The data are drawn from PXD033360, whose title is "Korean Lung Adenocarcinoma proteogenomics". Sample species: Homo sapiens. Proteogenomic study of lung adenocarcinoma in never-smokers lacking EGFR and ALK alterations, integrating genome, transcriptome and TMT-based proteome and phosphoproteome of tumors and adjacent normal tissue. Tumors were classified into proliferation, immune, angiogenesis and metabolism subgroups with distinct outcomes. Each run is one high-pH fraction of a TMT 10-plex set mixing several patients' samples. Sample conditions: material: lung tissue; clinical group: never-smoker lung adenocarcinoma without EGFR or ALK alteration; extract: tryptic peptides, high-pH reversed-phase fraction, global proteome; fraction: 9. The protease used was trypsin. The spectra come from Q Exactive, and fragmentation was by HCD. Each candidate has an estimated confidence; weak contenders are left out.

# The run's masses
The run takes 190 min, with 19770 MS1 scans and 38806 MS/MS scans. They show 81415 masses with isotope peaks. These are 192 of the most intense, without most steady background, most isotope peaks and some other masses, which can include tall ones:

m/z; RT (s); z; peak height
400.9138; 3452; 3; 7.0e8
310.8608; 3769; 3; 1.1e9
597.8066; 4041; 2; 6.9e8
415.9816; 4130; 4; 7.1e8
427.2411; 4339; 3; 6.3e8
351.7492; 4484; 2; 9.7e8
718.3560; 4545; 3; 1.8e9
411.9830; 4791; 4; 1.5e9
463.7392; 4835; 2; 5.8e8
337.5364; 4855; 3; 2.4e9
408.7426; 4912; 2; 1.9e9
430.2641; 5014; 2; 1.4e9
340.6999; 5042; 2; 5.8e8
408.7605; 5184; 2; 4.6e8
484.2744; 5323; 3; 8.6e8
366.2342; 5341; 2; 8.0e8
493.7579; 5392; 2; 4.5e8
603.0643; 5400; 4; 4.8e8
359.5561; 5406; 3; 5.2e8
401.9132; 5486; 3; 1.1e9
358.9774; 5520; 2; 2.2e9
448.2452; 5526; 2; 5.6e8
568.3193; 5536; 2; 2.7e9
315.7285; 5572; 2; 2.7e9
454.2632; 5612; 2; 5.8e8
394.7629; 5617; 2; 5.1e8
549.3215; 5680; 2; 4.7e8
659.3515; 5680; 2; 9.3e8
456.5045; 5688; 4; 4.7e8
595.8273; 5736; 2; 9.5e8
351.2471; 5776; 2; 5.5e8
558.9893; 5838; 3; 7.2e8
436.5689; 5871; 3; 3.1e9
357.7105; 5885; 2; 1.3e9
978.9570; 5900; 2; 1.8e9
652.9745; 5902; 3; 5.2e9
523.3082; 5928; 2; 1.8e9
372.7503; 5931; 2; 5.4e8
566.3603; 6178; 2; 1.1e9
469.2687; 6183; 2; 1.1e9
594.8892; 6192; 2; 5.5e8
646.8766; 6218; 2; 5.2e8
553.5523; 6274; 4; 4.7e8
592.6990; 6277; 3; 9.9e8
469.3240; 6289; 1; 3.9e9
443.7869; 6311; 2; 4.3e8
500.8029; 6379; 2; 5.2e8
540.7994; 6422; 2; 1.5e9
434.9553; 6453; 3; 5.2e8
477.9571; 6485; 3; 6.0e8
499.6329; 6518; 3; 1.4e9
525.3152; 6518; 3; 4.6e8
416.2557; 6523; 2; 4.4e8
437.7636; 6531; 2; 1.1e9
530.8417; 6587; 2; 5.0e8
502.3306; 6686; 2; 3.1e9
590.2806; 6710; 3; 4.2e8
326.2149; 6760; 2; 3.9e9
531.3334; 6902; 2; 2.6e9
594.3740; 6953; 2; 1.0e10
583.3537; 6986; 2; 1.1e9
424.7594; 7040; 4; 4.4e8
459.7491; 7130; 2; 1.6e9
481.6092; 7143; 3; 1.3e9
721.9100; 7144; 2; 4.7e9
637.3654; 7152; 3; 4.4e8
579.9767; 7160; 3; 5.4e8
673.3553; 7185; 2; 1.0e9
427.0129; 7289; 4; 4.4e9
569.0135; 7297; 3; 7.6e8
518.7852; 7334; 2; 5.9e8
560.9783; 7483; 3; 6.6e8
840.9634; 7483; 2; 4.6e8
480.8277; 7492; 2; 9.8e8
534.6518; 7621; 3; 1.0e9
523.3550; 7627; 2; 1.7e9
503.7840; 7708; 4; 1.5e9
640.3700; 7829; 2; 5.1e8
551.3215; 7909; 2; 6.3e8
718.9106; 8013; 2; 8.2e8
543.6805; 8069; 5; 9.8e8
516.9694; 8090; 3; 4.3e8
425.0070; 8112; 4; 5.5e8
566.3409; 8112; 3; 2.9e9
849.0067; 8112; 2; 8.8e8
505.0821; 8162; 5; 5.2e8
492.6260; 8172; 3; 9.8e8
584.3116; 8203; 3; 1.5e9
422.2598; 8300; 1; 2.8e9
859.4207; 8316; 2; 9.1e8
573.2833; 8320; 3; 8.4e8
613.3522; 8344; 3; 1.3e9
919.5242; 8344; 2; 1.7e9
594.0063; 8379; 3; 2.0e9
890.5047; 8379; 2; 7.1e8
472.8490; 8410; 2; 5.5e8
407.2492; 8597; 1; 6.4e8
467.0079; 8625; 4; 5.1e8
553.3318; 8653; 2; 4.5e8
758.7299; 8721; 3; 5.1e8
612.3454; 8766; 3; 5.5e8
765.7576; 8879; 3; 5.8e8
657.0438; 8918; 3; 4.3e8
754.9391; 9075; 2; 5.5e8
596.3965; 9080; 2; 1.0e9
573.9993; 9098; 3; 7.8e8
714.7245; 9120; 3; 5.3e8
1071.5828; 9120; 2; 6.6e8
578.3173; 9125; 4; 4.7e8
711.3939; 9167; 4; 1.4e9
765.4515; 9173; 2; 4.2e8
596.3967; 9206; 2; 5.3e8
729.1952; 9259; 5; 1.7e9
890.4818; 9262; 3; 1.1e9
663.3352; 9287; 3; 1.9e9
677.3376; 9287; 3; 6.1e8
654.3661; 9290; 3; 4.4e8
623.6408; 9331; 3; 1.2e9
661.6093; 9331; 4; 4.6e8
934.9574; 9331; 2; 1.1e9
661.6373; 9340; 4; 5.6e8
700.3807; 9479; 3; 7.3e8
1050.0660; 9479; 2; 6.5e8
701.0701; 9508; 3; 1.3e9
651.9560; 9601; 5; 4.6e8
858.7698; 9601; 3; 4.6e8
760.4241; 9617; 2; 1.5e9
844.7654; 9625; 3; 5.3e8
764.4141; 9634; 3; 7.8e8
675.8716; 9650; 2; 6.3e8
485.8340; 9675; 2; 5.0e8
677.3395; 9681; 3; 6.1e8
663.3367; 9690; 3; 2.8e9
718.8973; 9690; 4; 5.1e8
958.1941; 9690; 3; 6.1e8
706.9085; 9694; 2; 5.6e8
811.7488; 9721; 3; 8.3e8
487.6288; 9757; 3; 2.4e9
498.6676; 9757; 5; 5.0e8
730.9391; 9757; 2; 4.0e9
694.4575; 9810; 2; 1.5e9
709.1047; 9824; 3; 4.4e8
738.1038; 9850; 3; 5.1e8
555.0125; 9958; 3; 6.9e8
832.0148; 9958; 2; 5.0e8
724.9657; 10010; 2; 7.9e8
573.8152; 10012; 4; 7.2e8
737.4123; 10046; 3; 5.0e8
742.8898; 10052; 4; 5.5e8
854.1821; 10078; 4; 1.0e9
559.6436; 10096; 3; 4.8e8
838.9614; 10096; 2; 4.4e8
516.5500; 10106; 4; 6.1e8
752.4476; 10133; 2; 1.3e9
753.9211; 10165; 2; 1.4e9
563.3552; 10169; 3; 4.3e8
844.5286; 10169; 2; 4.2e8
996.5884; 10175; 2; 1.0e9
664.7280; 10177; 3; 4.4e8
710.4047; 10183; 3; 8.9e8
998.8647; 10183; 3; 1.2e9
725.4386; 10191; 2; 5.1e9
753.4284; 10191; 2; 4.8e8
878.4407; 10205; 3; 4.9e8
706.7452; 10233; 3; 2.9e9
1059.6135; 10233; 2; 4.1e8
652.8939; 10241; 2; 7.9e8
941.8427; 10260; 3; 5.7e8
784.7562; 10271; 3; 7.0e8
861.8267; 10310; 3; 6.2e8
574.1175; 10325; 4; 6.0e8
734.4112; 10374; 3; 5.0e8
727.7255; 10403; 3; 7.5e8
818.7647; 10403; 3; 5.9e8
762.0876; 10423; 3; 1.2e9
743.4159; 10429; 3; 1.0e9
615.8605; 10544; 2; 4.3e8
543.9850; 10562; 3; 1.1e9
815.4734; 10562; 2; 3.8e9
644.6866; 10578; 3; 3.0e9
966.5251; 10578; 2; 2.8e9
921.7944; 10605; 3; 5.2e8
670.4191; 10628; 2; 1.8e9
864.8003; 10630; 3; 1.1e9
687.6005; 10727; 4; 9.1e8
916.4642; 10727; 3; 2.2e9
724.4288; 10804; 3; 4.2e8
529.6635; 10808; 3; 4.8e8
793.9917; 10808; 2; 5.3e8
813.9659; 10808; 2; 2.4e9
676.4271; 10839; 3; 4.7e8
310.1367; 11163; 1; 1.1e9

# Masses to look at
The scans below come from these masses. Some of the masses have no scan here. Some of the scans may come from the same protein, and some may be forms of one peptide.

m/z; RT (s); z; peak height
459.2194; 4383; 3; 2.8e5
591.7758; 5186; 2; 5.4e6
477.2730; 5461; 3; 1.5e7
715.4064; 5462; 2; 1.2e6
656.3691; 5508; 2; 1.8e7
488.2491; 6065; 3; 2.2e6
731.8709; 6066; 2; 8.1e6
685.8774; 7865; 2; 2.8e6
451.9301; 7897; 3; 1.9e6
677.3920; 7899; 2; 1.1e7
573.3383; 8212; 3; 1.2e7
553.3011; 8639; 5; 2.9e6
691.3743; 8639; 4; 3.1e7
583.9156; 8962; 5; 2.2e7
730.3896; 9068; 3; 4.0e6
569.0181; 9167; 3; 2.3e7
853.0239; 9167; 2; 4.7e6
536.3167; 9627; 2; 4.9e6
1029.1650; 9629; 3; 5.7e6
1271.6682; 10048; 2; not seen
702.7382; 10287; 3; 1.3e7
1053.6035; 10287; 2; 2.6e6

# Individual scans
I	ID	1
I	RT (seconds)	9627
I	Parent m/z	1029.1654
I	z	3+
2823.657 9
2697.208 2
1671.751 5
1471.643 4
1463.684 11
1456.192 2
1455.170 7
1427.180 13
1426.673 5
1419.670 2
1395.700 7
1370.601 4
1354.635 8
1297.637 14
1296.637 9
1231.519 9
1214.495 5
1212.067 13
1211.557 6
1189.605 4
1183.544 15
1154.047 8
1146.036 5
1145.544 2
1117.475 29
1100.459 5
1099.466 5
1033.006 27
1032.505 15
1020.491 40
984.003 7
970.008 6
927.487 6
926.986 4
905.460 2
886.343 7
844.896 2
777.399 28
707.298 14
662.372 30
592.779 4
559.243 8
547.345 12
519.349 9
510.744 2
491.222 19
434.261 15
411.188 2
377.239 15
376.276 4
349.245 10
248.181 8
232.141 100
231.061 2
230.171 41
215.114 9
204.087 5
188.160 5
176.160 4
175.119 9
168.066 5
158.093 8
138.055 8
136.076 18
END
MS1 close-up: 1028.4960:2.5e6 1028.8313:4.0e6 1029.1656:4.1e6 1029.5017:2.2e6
Interpreted peaks: 136.076 is Imm-Y, 158.093 is y(1)-NH3, 175.119 is y(1), 215.114 is y(2)-NH3, 230.171 is tag ion, 231.061 is internal-DD, 232.141 is y(2), 349.245 is a(1), 377.239 is b(1), 411.188 is internal-PPSE, 434.261 is b(2), 491.222 is y(5), 519.349 is a(3), 547.345 is b(3), 559.243 is y(11)++, 662.372 is b(4), 707.298 is y(7), 777.399 is b(5), 844.896 is y(16)++, 905.460 is b(6), 926.986 is b(14)++, 927.487 is b(14)++ 13C, 984.003 is b(15)++, 1020.491 is b(7), 1032.505 is y(19)++, 1033.006 is y(19)++ 13C, 1099.466 is y(11)-H2O, 1100.459 is y(11)-NH3, 1117.475 is y(11), 1145.544 is y(21)-NH3++, 1146.036 is y(21)-NH3++ 13C, 1154.047 is y(21)++, 1183.544 is b(8), 1211.557 is y(22)++, 1212.067 is y(22)++ 13C, 1214.495 is y(12)-NH3, 1231.519 is y(12), 1296.637 is b(9), 1297.637 is b(9) 13C, 1370.601 is y(13)-NH3, 1395.700 is b(10), 1426.673 is b(24)++, 1427.180 is b(24)++ 13C, 1471.643 is y(14)-NH3, 1671.751 is y(16)-NH3
Top candidate: [TMT6plex]-FGIDDQDYLVSLTRNPPSESEGSDGR selected as M+2 (secure)

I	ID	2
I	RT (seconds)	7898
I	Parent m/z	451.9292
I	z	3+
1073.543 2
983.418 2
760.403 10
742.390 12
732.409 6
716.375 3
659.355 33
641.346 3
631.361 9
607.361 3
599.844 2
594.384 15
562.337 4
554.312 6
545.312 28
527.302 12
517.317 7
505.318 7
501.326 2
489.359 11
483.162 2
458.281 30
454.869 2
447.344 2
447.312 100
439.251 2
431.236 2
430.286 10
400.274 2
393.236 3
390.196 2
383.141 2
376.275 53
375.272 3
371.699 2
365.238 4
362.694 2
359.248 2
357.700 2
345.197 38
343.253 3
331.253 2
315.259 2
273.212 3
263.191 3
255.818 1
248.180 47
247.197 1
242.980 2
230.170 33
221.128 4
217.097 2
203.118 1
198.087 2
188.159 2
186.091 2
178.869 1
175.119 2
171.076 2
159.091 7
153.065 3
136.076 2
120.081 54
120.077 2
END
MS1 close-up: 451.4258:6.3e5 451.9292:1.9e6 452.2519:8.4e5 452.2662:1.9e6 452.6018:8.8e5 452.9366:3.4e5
Interpreted peaks: 120.081 is Imm-F, 230.170 is tag ion, 345.197 is b(1), 359.248 is y(1)-NH3, 376.275 is y(1), 430.286 is a(2), 447.312 is y(2), 458.281 is b(2), 517.317 is a(3), 527.302 is b(3)-H2O, 545.312 is b(3), 594.384 is y(3), 631.361 is a(4), 641.346 is b(4)-H2O, 659.355 is b(4), 732.409 is a(5), 742.390 is b(5)-H2O, 760.403 is b(5)
Top candidate: [TMT6plex]-DLSNTFAK[TMT6plex] (secure)

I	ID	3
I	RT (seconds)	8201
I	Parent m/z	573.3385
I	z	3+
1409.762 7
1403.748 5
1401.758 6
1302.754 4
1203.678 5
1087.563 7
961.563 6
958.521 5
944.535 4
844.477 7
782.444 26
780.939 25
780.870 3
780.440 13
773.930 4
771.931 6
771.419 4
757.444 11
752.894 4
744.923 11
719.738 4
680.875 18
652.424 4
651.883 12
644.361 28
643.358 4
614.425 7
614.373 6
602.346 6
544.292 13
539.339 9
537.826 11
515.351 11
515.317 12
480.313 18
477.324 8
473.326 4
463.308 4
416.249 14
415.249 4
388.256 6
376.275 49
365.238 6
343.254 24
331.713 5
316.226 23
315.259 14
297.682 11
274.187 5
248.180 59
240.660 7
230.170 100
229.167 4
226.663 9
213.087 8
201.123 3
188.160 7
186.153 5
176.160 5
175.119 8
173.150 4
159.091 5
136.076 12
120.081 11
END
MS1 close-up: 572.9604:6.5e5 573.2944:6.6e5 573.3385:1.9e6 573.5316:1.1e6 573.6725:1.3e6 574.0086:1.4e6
Interpreted peaks: 159.091 is Imm-W, 230.170 is tag ion, 316.226 is y(3)++, 376.275 is y(1), 388.256 is a(1), 416.249 is b(1), 515.317 is b(2), 515.351 is y(2)-NH3, 537.826 is y(7)++, 602.346 is y(8)++, 644.361 is b(3), 651.883 is y(9)++, 757.444 is b(4), 844.477 is b(5), 944.535 is y(6)-NH3, 958.521 is b(6), 961.563 is y(6), 1087.563 is b(7), 1203.678 is y(8), 1302.754 is y(9)
Top candidate: [TMT6plex]-WVEISNEVRK[TMT6plex] (secure)

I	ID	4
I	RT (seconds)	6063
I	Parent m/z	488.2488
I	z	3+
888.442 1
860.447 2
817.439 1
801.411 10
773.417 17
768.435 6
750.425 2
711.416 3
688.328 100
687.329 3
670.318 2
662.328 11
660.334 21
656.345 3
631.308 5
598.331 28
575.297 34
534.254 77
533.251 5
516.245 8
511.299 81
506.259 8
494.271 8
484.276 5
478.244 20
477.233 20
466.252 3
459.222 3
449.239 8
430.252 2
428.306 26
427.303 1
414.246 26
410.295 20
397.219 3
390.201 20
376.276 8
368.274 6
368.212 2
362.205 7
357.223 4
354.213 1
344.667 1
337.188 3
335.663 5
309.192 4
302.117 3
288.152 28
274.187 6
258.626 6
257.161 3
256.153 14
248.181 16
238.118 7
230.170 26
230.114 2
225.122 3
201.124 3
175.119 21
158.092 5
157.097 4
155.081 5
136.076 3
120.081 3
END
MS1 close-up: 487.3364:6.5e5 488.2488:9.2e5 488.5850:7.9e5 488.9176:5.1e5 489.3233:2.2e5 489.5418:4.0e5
Interpreted peaks: 155.081 is internal-GP, 158.092 is y(1)-NH3, 175.119 is y(1), 201.124 is internal-LS, 230.170 is tag ion, 256.153 is y(5)-CH4SO++, 257.161 is y(2)-NH3, 274.187 is y(2), 288.152 is y(5)++, 302.117 is internal-PGM[Oxidation], 357.223 is y(3)-CH4SO, 362.205 is a(1), 390.201 is b(1), 414.246 is y(4)-CH4SO, 449.239 is a(2), 459.222 is b(2)-H2O, 477.233 is b(2), 478.244 is y(4), 506.259 is a(3), 511.299 is y(5)-CH4SO, 516.245 is b(3)-H2O, 534.254 is b(3), 575.297 is y(5), 598.331 is y(6)-CH4SO, 631.308 is b(4), 660.334 is a(5), 662.328 is y(6), 670.318 is b(5)-H2O, 688.328 is b(5), 711.416 is y(7)-CH4SO, 768.435 is y(8)-CH4SO, 773.417 is a(6), 801.411 is b(6), 860.447 is a(7), 888.442 is b(7)
Top candidate: [TMT6plex]-C[Carbamidomethyl]SGPGLSPGM[Oxidation]VR (secure)

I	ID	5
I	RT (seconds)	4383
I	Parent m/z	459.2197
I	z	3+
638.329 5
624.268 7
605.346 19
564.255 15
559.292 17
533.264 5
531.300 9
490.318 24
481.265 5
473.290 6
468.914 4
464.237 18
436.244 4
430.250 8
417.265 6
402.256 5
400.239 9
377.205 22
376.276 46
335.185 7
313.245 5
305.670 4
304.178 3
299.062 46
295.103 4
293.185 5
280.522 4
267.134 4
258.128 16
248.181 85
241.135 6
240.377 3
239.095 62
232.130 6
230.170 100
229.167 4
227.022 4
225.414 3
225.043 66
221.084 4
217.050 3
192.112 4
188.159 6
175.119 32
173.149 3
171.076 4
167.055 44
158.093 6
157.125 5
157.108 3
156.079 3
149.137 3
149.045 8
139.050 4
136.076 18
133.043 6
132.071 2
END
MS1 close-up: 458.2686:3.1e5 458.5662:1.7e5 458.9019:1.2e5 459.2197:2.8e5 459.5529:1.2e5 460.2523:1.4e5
Interpreted peaks: 133.043 is Imm-C(cam), 230.170 is tag ion, 376.276 is y(1), 377.205 is b(1), 400.239 is b(2)-CH4SO, 436.244 is a(2), 464.237 is b(2), 473.290 is y(2)-NH3, 490.318 is y(2), 605.346 is y(3), 624.268 is b(3)
Top candidate: [TMT6plex]-M[Oxidation]SC[Carbamidomethyl]M[Oxidation]DNK[TMT6plex] (secure)

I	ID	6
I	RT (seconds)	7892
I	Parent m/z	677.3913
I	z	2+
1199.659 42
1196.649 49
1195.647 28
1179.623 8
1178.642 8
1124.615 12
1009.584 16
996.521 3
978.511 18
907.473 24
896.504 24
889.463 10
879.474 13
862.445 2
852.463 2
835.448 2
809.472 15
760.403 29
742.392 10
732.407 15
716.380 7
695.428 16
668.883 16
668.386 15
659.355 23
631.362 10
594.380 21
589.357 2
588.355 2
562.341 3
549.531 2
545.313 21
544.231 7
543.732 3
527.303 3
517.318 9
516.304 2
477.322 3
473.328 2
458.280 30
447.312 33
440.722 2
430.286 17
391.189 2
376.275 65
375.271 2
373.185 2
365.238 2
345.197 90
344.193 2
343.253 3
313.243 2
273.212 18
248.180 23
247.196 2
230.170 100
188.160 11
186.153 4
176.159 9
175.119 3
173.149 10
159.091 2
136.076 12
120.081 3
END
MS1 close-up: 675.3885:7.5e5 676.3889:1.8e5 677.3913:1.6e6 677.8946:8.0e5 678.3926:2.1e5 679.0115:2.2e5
The same neutral mass as scan 2, in a different charge state and at about the same time. Recurring here: that scan's b(1), b(2), b(3), b(4), b(5), y(1), y(2) and y(3).
Interpreted peaks: 120.081 is Imm-F, 230.170 is tag ion, 345.197 is b(1), 376.275 is y(1), 430.286 is a(2), 447.312 is y(2), 458.280 is b(2), 517.318 is a(3), 527.303 is b(3)-H2O, 545.313 is b(3), 594.380 is y(3), 631.362 is a(4), 659.355 is b(4), 668.386 is precursor-H2O++, 668.883 is precursor-NH3++, 695.428 is y(4), 732.407 is a(5), 742.392 is b(5)-H2O, 760.403 is b(5), 809.472 is y(5), 879.474 is y(6)-NH3, 889.463 is b(6)-H2O, 896.504 is y(6), 907.473 is b(6), 978.511 is b(7), 1009.584 is y(7)
Top candidate: [TMT6plex]-DLSNTFAK[TMT6plex] (secure)

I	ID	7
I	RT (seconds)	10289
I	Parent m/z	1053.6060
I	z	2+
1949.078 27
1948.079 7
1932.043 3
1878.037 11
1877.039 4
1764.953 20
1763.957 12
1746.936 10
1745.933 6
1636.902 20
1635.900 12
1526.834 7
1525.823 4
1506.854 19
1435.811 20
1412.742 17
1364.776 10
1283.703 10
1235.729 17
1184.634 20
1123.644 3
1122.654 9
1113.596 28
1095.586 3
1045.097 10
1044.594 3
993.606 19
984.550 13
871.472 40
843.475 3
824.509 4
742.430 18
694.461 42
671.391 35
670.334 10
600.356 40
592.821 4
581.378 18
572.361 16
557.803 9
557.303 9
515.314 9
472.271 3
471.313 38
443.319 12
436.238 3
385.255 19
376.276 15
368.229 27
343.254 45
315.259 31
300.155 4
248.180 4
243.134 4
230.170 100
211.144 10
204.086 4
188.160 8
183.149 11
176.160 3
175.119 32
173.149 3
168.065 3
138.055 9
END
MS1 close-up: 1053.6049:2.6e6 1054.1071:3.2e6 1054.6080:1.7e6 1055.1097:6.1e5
Interpreted peaks: 175.119 is y(1), 183.149 is internal-LP-CO, 211.144 is internal-LP, 230.170 is tag ion, 243.134 is internal-EL, 300.155 is internal-EAV, 315.259 is a(1), 343.254 is b(1), 368.229 is y(3)-NH3, 385.255 is y(3), 443.319 is a(2), 471.313 is b(2), 572.361 is a(3), 581.378 is y(5), 600.356 is b(3), 671.391 is b(4), 694.461 is y(6), 742.430 is b(5), 843.475 is a(6), 871.472 is b(6), 984.550 is b(7), 993.606 is y(9), 1044.594 is precursor-H2O++, 1045.097 is precursor-NH3++, 1095.586 is b(8)-H2O, 1113.596 is b(8), 1122.654 is y(10), 1184.634 is b(9), 1235.729 is y(11), 1283.703 is b(10), 1364.776 is y(12), 1412.742 is b(11), 1435.811 is y(13), 1506.854 is y(14), 1525.823 is b(12), 1635.900 is y(15), 1636.902 is y(15) 13C, 1745.933 is y(16)-H2O, 1746.936 is y(16)-NH3, 1763.957 is y(16), 1764.953 is y(16) 13C
Top candidate: [TMT6plex]-LQEAAELEAVELPVPIR (secure)

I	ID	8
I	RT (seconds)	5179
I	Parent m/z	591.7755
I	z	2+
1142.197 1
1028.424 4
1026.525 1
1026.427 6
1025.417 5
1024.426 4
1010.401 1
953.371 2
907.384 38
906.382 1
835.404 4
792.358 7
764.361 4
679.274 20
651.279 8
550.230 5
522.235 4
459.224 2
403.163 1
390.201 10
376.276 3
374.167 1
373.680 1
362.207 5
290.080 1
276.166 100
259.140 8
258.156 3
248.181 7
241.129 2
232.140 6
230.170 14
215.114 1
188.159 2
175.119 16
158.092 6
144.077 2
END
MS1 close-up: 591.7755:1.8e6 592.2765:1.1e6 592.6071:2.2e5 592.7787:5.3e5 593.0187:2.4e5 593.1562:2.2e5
Interpreted peaks: 158.092 is y(1)-NH3, 175.119 is y(1), 230.170 is tag ion, 258.156 is y(2)-H2O, 259.140 is y(2)-NH3, 276.166 is y(2), 290.080 is internal-C[Carbamidomethyl]E, 362.207 is a(1), 374.167 is y(3)-NH3, 390.201 is b(1), 403.163 is internal-C[Carbamidomethyl]EI, 522.235 is a(2), 550.230 is b(2), 651.279 is a(3), 679.274 is b(3), 764.361 is a(4), 792.358 is b(4), 907.384 is b(5)
Top candidate: [TMT6plex]-C[Carbamidomethyl]C[Carbamidomethyl]EIDTR (secure)

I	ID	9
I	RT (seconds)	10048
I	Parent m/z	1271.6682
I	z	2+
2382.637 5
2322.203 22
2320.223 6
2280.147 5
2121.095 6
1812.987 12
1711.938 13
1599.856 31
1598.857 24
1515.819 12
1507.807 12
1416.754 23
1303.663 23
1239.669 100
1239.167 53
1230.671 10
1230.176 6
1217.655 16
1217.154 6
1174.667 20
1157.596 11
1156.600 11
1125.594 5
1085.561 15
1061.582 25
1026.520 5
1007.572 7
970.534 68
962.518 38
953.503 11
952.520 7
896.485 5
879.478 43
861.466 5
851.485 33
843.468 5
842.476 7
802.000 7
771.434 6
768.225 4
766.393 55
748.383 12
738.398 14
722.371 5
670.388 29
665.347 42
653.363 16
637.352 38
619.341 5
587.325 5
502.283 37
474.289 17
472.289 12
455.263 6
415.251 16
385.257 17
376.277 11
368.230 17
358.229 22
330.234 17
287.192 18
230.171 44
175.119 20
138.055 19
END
Interpreted peaks: 175.119 is y(1), 230.171 is tag ion, 287.192 is b(1), 330.234 is a(2), 358.229 is b(2), 368.230 is y(3)-NH3, 385.257 is y(3), 415.251 is b(3), 455.263 is y(4)-NH3, 472.289 is y(4), 474.289 is a(4), 502.283 is b(4), 637.352 is a(5), 653.363 is y(6)-NH3, 665.347 is b(5), 670.388 is y(6), 738.398 is a(6), 748.383 is b(6)-H2O, 766.393 is b(6), 771.434 is y(7), 842.476 is y(8), 851.485 is a(7), 861.466 is b(7)-H2O, 879.478 is b(7), 952.520 is y(9)-H2O, 953.503 is y(9)-NH3, 962.518 is b(8)-CH4SO, 970.534 is y(9), 1026.520 is b(8), 1061.582 is b(9)-CH4SO, 1085.561 is y(10), 1125.594 is b(9), 1156.600 is y(11), 1157.596 is y(11) 13C, 1174.667 is b(10)-CH4SO, 1239.167 is precursor-CH4SO++, 1239.669 is precursor-CH4SO++ 13C, 1303.663 is y(12), 1416.754 is y(13), 1507.807 is b(13)-CH4SO, 1515.819 is y(14), 1598.857 is y(15)-CH4SO, 1599.856 is y(15)-CH4SO 13C, 1711.938 is y(16)-CH4SO, 1812.987 is y(17)-CH4SO
Top candidate: [TMT6plex]-GAGSYTIM[Oxidation]VLFADQATPTSPIR selected as M+1 (secure)

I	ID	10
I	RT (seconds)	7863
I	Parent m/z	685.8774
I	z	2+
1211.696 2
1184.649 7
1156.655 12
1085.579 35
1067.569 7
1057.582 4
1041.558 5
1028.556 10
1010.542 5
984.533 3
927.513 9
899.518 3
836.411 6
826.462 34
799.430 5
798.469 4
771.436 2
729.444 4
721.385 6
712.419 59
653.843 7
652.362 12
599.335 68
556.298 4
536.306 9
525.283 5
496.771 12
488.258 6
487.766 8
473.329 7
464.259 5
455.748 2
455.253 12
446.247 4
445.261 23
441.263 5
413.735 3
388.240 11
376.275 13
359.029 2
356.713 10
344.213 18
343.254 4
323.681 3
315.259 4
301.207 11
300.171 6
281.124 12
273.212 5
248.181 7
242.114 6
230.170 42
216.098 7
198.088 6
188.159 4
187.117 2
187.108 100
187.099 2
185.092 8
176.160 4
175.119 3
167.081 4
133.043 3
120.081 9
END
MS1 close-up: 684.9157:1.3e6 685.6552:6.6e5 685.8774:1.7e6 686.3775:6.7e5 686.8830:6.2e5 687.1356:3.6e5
Interpreted peaks: 187.108 is y(2), 198.088 is internal-NT-H2O, 216.098 is internal-NT, 230.170 is tag ion, 242.114 is internal-SGP, 273.212 is a(1), 301.207 is b(1), 388.240 is b(2), 445.261 is b(3), 599.335 is b(5), 712.419 is b(6), 798.469 is a(7), 826.462 is b(7), 899.518 is a(8), 927.513 is b(8), 1010.542 is b(9)-H2O, 1028.556 is b(9), 1057.582 is a(10), 1067.569 is b(10)-H2O, 1085.579 is b(10), 1156.655 is a(11), 1184.649 is b(11)
Top candidate: [TMT6plex]-ASGPGLNTTGVPA (secure)

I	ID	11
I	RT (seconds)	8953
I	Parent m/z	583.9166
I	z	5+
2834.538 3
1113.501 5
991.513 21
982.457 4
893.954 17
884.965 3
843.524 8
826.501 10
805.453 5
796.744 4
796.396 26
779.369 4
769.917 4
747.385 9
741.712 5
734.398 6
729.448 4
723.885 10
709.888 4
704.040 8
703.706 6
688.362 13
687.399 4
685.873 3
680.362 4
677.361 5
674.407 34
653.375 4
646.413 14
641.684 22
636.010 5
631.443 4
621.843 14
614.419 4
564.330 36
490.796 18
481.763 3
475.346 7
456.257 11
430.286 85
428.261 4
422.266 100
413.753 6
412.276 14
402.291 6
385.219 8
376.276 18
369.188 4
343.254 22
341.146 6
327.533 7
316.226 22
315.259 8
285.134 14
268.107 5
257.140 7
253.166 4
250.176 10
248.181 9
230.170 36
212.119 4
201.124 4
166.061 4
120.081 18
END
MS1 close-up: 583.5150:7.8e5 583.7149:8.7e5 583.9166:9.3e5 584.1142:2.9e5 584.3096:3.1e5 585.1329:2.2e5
Interpreted peaks: 120.081 is Imm-F, 230.170 is tag ion, 257.140 is internal-FH-CO, 285.134 is internal-FH, 315.259 is a(1), 316.226 is y(3)++, 327.533 is y(6)+++, 341.146 is internal-PQD, 343.254 is b(1), 369.188 is internal-PDR, 376.276 is y(1), 385.219 is internal-DIR, 402.291 is a(2), 412.276 is b(2)-H2O, 413.753 is y(5)-NH3++, 422.266 is y(5)++, 430.286 is b(2), 456.257 is internal-ADIR, 475.346 is y(2), 490.796 is y(6)++, 564.330 is y(7)++, 614.419 is y(3)-NH3, 621.843 is y(8)++, 631.443 is y(3), 641.684 is y(14)+++, 646.413 is a(4), 674.407 is b(4), 677.361 is y(9)-NH3++, 685.873 is y(9)++, 688.362 is b(10)++, 703.706 is y(16)+++, 704.040 is y(16)+++ 13C, 723.885 is b(11)++, 729.448 is y(4)-NH3, 734.398 is y(10)++, 747.385 is y(17)+++, 769.917 is y(11)++, 805.453 is b(5), 826.501 is y(5)-NH3, 843.524 is y(5), 893.954 is b(14)++, 991.513 is b(7)
Top candidate: [TMT6plex]-LSPFMADIRDAPQDFHPDRVK[TMT6plex] selected as M+2 (secure)

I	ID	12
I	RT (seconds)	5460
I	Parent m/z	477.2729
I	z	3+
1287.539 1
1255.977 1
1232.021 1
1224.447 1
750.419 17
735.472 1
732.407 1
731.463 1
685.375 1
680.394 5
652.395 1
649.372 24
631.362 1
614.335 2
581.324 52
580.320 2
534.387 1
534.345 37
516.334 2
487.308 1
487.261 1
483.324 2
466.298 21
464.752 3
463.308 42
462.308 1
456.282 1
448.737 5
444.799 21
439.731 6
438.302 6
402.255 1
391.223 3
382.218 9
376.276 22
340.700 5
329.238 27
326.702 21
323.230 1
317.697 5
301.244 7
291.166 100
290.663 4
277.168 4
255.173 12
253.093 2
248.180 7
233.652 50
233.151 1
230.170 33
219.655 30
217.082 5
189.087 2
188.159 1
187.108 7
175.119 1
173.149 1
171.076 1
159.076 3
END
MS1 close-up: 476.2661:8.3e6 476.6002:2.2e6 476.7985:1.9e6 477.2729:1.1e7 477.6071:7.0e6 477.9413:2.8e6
Interpreted peaks: 159.076 is internal-AS, 189.087 is internal-TD-CO, 217.082 is internal-TD, 230.170 is tag ion, 233.652 is b(2)++, 253.093 is internal-HD, 291.166 is b(3)++, 301.244 is a(1), 329.238 is b(1), 340.700 is b(4)++, 376.276 is y(1), 382.218 is b(5)-H2O++, 391.223 is b(5)++, 438.302 is a(2), 439.731 is b(6)-H2O++, 448.737 is b(6)++, 463.308 is y(2), 466.298 is b(2), 516.334 is y(3)-H2O, 534.345 is y(3), 581.324 is b(3), 631.362 is y(4)-H2O, 649.372 is y(4), 652.395 is a(4), 680.394 is b(4), 732.407 is y(5)-H2O, 750.419 is y(5)
Top candidate: [TMT6plex]-VHDVTDASK[TMT6plex] (secure)

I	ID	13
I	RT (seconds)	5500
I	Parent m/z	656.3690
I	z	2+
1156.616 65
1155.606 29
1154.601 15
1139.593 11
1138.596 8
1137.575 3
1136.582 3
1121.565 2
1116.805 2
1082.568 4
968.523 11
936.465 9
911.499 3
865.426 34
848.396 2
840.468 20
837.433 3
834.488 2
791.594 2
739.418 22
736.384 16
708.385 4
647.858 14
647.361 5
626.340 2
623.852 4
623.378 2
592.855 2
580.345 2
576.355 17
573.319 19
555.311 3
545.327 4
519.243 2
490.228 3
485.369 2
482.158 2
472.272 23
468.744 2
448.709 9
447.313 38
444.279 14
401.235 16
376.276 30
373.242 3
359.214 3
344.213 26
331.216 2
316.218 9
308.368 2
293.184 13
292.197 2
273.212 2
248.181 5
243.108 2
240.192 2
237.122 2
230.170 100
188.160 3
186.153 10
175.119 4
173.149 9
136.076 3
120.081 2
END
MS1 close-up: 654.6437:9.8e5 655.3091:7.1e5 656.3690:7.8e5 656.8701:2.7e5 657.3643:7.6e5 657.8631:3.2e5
Interpreted peaks: 136.076 is Imm-Y, 230.170 is tag ion, 316.218 is a(1), 344.213 is b(1), 373.242 is a(2), 376.276 is y(1), 401.235 is b(2), 444.279 is a(3), 447.313 is y(2), 472.272 is b(3), 545.327 is a(4), 555.311 is b(4)-H2O, 573.319 is b(4), 576.355 is y(3), 647.361 is precursor-H2O++, 647.858 is precursor-NH3++, 708.385 is a(5), 736.384 is b(5), 739.418 is y(4), 837.433 is a(6), 840.468 is y(5), 848.396 is b(6)-NH3, 865.426 is b(6), 911.499 is y(6), 936.465 is b(7), 968.523 is y(7)
Top candidate: [TMT6plex]-NGATYEAK[TMT6plex] (secure)

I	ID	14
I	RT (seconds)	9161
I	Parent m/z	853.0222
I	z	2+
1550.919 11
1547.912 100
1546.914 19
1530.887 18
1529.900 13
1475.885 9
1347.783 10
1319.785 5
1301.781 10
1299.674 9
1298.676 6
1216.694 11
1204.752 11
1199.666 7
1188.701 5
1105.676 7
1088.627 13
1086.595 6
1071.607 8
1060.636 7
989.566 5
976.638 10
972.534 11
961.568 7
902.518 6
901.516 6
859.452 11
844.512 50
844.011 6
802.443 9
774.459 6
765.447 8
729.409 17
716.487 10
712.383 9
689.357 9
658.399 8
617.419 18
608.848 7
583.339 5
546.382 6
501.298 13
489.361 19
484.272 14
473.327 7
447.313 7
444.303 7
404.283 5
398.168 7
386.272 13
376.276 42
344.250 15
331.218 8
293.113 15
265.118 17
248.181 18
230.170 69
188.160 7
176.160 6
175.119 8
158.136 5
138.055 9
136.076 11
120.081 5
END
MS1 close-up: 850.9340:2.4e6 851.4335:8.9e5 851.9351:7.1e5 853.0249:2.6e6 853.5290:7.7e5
Interpreted peaks: 120.081 is Imm-F, 230.170 is tag ion, 376.276 is y(1), 386.272 is b(1), 484.272 is b(2)-NH3, 489.361 is y(2), 501.298 is b(2), 583.339 is b(3)-NH3, 608.848 is b(8)++, 617.419 is y(3), 712.383 is b(4)-NH3, 716.487 is y(4), 729.409 is b(4), 844.011 is precursor-H2O++, 844.512 is precursor-NH3++, 859.452 is b(5)-NH3, 961.568 is a(6), 972.534 is b(6)-NH3, 976.638 is y(6), 989.566 is b(6), 1060.636 is a(7), 1071.607 is b(7)-NH3, 1088.627 is b(7), 1105.676 is y(7), 1188.701 is a(8), 1199.666 is b(8)-NH3, 1204.752 is y(8), 1216.694 is b(8), 1319.785 is y(9)
Top candidate: [TMT6plex]-RDVEFLVQLK[TMT6plex] (secure)

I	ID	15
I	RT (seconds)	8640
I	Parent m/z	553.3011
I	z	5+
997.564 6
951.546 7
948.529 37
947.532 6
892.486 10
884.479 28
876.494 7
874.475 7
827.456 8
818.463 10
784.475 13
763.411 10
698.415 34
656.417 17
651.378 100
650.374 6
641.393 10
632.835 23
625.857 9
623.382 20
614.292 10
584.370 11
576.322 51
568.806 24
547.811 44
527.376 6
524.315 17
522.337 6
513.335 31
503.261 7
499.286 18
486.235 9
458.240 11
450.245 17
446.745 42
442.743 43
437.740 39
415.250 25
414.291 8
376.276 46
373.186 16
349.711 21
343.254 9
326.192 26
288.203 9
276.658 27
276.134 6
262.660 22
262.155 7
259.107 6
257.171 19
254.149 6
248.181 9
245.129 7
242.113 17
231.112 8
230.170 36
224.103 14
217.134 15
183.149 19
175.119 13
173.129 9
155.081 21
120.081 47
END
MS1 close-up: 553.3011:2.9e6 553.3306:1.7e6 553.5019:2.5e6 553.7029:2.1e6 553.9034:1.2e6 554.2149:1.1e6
Interpreted peaks: 120.081 is Imm-F, 155.081 is internal-PG, 217.134 is internal-PF-CO, 224.103 is internal-PGS-H2O, 230.170 is tag ion, 242.113 is internal-PGS, 245.129 is internal-PF, 254.149 is internal-VPG, 257.171 is y(2)++, 276.134 is internal-FQ, 276.658 is b(3)++, 326.192 is b(4)++, 349.711 is y(5)++, 373.186 is internal-PFQ, 376.276 is y(1), 415.250 is b(2), 437.740 is b(7)-H2O++, 442.743 is y(7)++, 446.745 is b(7)++, 486.235 is internal-PGSPF, 499.286 is y(8)++, 513.335 is y(2), 524.315 is a(3), 547.811 is y(9)++, 568.806 is b(9)++, 576.322 is y(10)++, 584.370 is y(3), 614.292 is internal-PGSPFQ, 623.382 is y(4)-H2O, 625.857 is y(11)++, 632.835 is b(10)++, 641.393 is y(4), 651.378 is b(4), 698.415 is y(5), 827.456 is y(6), 874.475 is b(7)-H2O, 884.479 is y(7), 892.486 is b(7), 997.564 is y(8)
Top candidate: [TMT6plex]-GQHVPGSPFQFTVGPLGEGGAHK[TMT6plex] (secure)
Probable second peptide in the scan: [TMT6plex]-LAIEAGFR, 2+, precursor 553.33. Ions: 175.119 is y(1), 414.291 is b(2), 450.245 is y(4), 527.376 is b(3), 656.417 is b(4), 763.411 is y(7), 784.475 is b(6)

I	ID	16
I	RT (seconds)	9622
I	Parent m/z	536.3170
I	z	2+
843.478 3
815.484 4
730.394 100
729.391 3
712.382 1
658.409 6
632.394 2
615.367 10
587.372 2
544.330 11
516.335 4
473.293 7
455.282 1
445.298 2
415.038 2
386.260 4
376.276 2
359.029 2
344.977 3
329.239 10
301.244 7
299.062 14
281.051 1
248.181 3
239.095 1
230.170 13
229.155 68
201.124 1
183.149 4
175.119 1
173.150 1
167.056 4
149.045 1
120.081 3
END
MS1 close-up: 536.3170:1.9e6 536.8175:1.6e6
Interpreted peaks: 229.155 is y(2), 230.170 is tag ion, 301.244 is a(1), 329.239 is b(1), 386.260 is b(2), 445.298 is a(3), 455.282 is b(3)-H2O, 473.293 is b(3), 516.335 is a(4), 544.330 is b(4), 587.372 is a(5), 615.367 is b(5), 712.382 is b(6)-H2O, 730.394 is b(6), 815.484 is a(7), 843.478 is b(7)
Top candidate: [TMT6plex]-VGSAADIPI (secure)

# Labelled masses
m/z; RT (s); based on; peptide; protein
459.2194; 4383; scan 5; [TMT6plex]-M[Oxidation]SC[Carbamidomethyl]M[Oxidation]DNK[TMT6plex]; FLNA
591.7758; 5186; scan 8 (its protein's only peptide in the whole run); [TMT6plex]-C[Carbamidomethyl]C[Carbamidomethyl]EIDTR; PLAT (rests on one peptide)
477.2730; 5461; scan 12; [TMT6plex]-VHDVTDASK[TMT6plex]; FLNA
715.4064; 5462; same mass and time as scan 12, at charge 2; [TMT6plex]-VHDVTDASK[TMT6plex]; FLNA
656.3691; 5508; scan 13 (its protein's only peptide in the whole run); [TMT6plex]-NGATYEAK[TMT6plex]; HTRA1 (rests on one peptide)
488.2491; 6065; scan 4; [TMT6plex]-C[Carbamidomethyl]SGPGLSPGM[Oxidation]VR; FLNA
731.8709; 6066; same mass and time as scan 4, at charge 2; [TMT6plex]-C[Carbamidomethyl]SGPGLSPGM[Oxidation]VR; FLNA
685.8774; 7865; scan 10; [TMT6plex]-ASGPGLNTTGVPA; FLNA
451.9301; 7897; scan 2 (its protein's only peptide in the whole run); [TMT6plex]-DLSNTFAK[TMT6plex]; STX5 (rests on one peptide)
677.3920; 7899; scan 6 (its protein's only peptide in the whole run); [TMT6plex]-DLSNTFAK[TMT6plex]; STX5 (rests on one peptide)
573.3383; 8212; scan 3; [TMT6plex]-WVEISNEVRK[TMT6plex]; UBTF
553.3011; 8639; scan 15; [TMT6plex]-GQHVPGSPFQFTVGPLGEGGAHK[TMT6plex]; FLNA (or a close relative)
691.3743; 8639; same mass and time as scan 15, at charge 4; [TMT6plex]-GQHVPGSPFQFTVGPLGEGGAHK[TMT6plex]; FLNA (or a close relative)
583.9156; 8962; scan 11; [TMT6plex]-LSPFMADIRDAPQDFHPDRVK[TMT6plex] selected as M+2; FLNA
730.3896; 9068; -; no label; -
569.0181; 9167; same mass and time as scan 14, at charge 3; [TMT6plex]-RDVEFLVQLK[TMT6plex]; PIP4K2C
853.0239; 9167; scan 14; [TMT6plex]-RDVEFLVQLK[TMT6plex]; PIP4K2C
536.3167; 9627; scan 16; [TMT6plex]-VGSAADIPI; FLNA
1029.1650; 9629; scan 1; [TMT6plex]-FGIDDQDYLVSLTRNPPSESEGSDGR selected as M+2; PIP4K2C
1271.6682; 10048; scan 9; [TMT6plex]-GAGSYTIM[Oxidation]VLFADQATPTSPIR selected as M+1; FLNA
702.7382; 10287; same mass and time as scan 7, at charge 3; [TMT6plex]-LQEAAELEAVELPVPIR; SLC4A1
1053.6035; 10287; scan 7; [TMT6plex]-LQEAAELEAVELPVPIR; SLC4A1

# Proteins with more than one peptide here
- Scans 1 and 14: 2 peptides of Phosphatidylinositol 5-phosphate 4-kinase type-2 gamma (PIP4K2C, Q8TBX8). These scans cover residues 115-140 and 268-277 of its 421 residues.
- Scans 4, 5, 9, 10, 11, 12, 15 and 16: 8 peptides of Filamin-A (FLNA, P21333). These scans cover residues 656-676, 842-863, 1400-1406, 1442-1450, 1453-1464, 1550-1562, 1965-1973 and 2218-2240 of its 2647 residues. 1 of the peptides could also come from a close relative.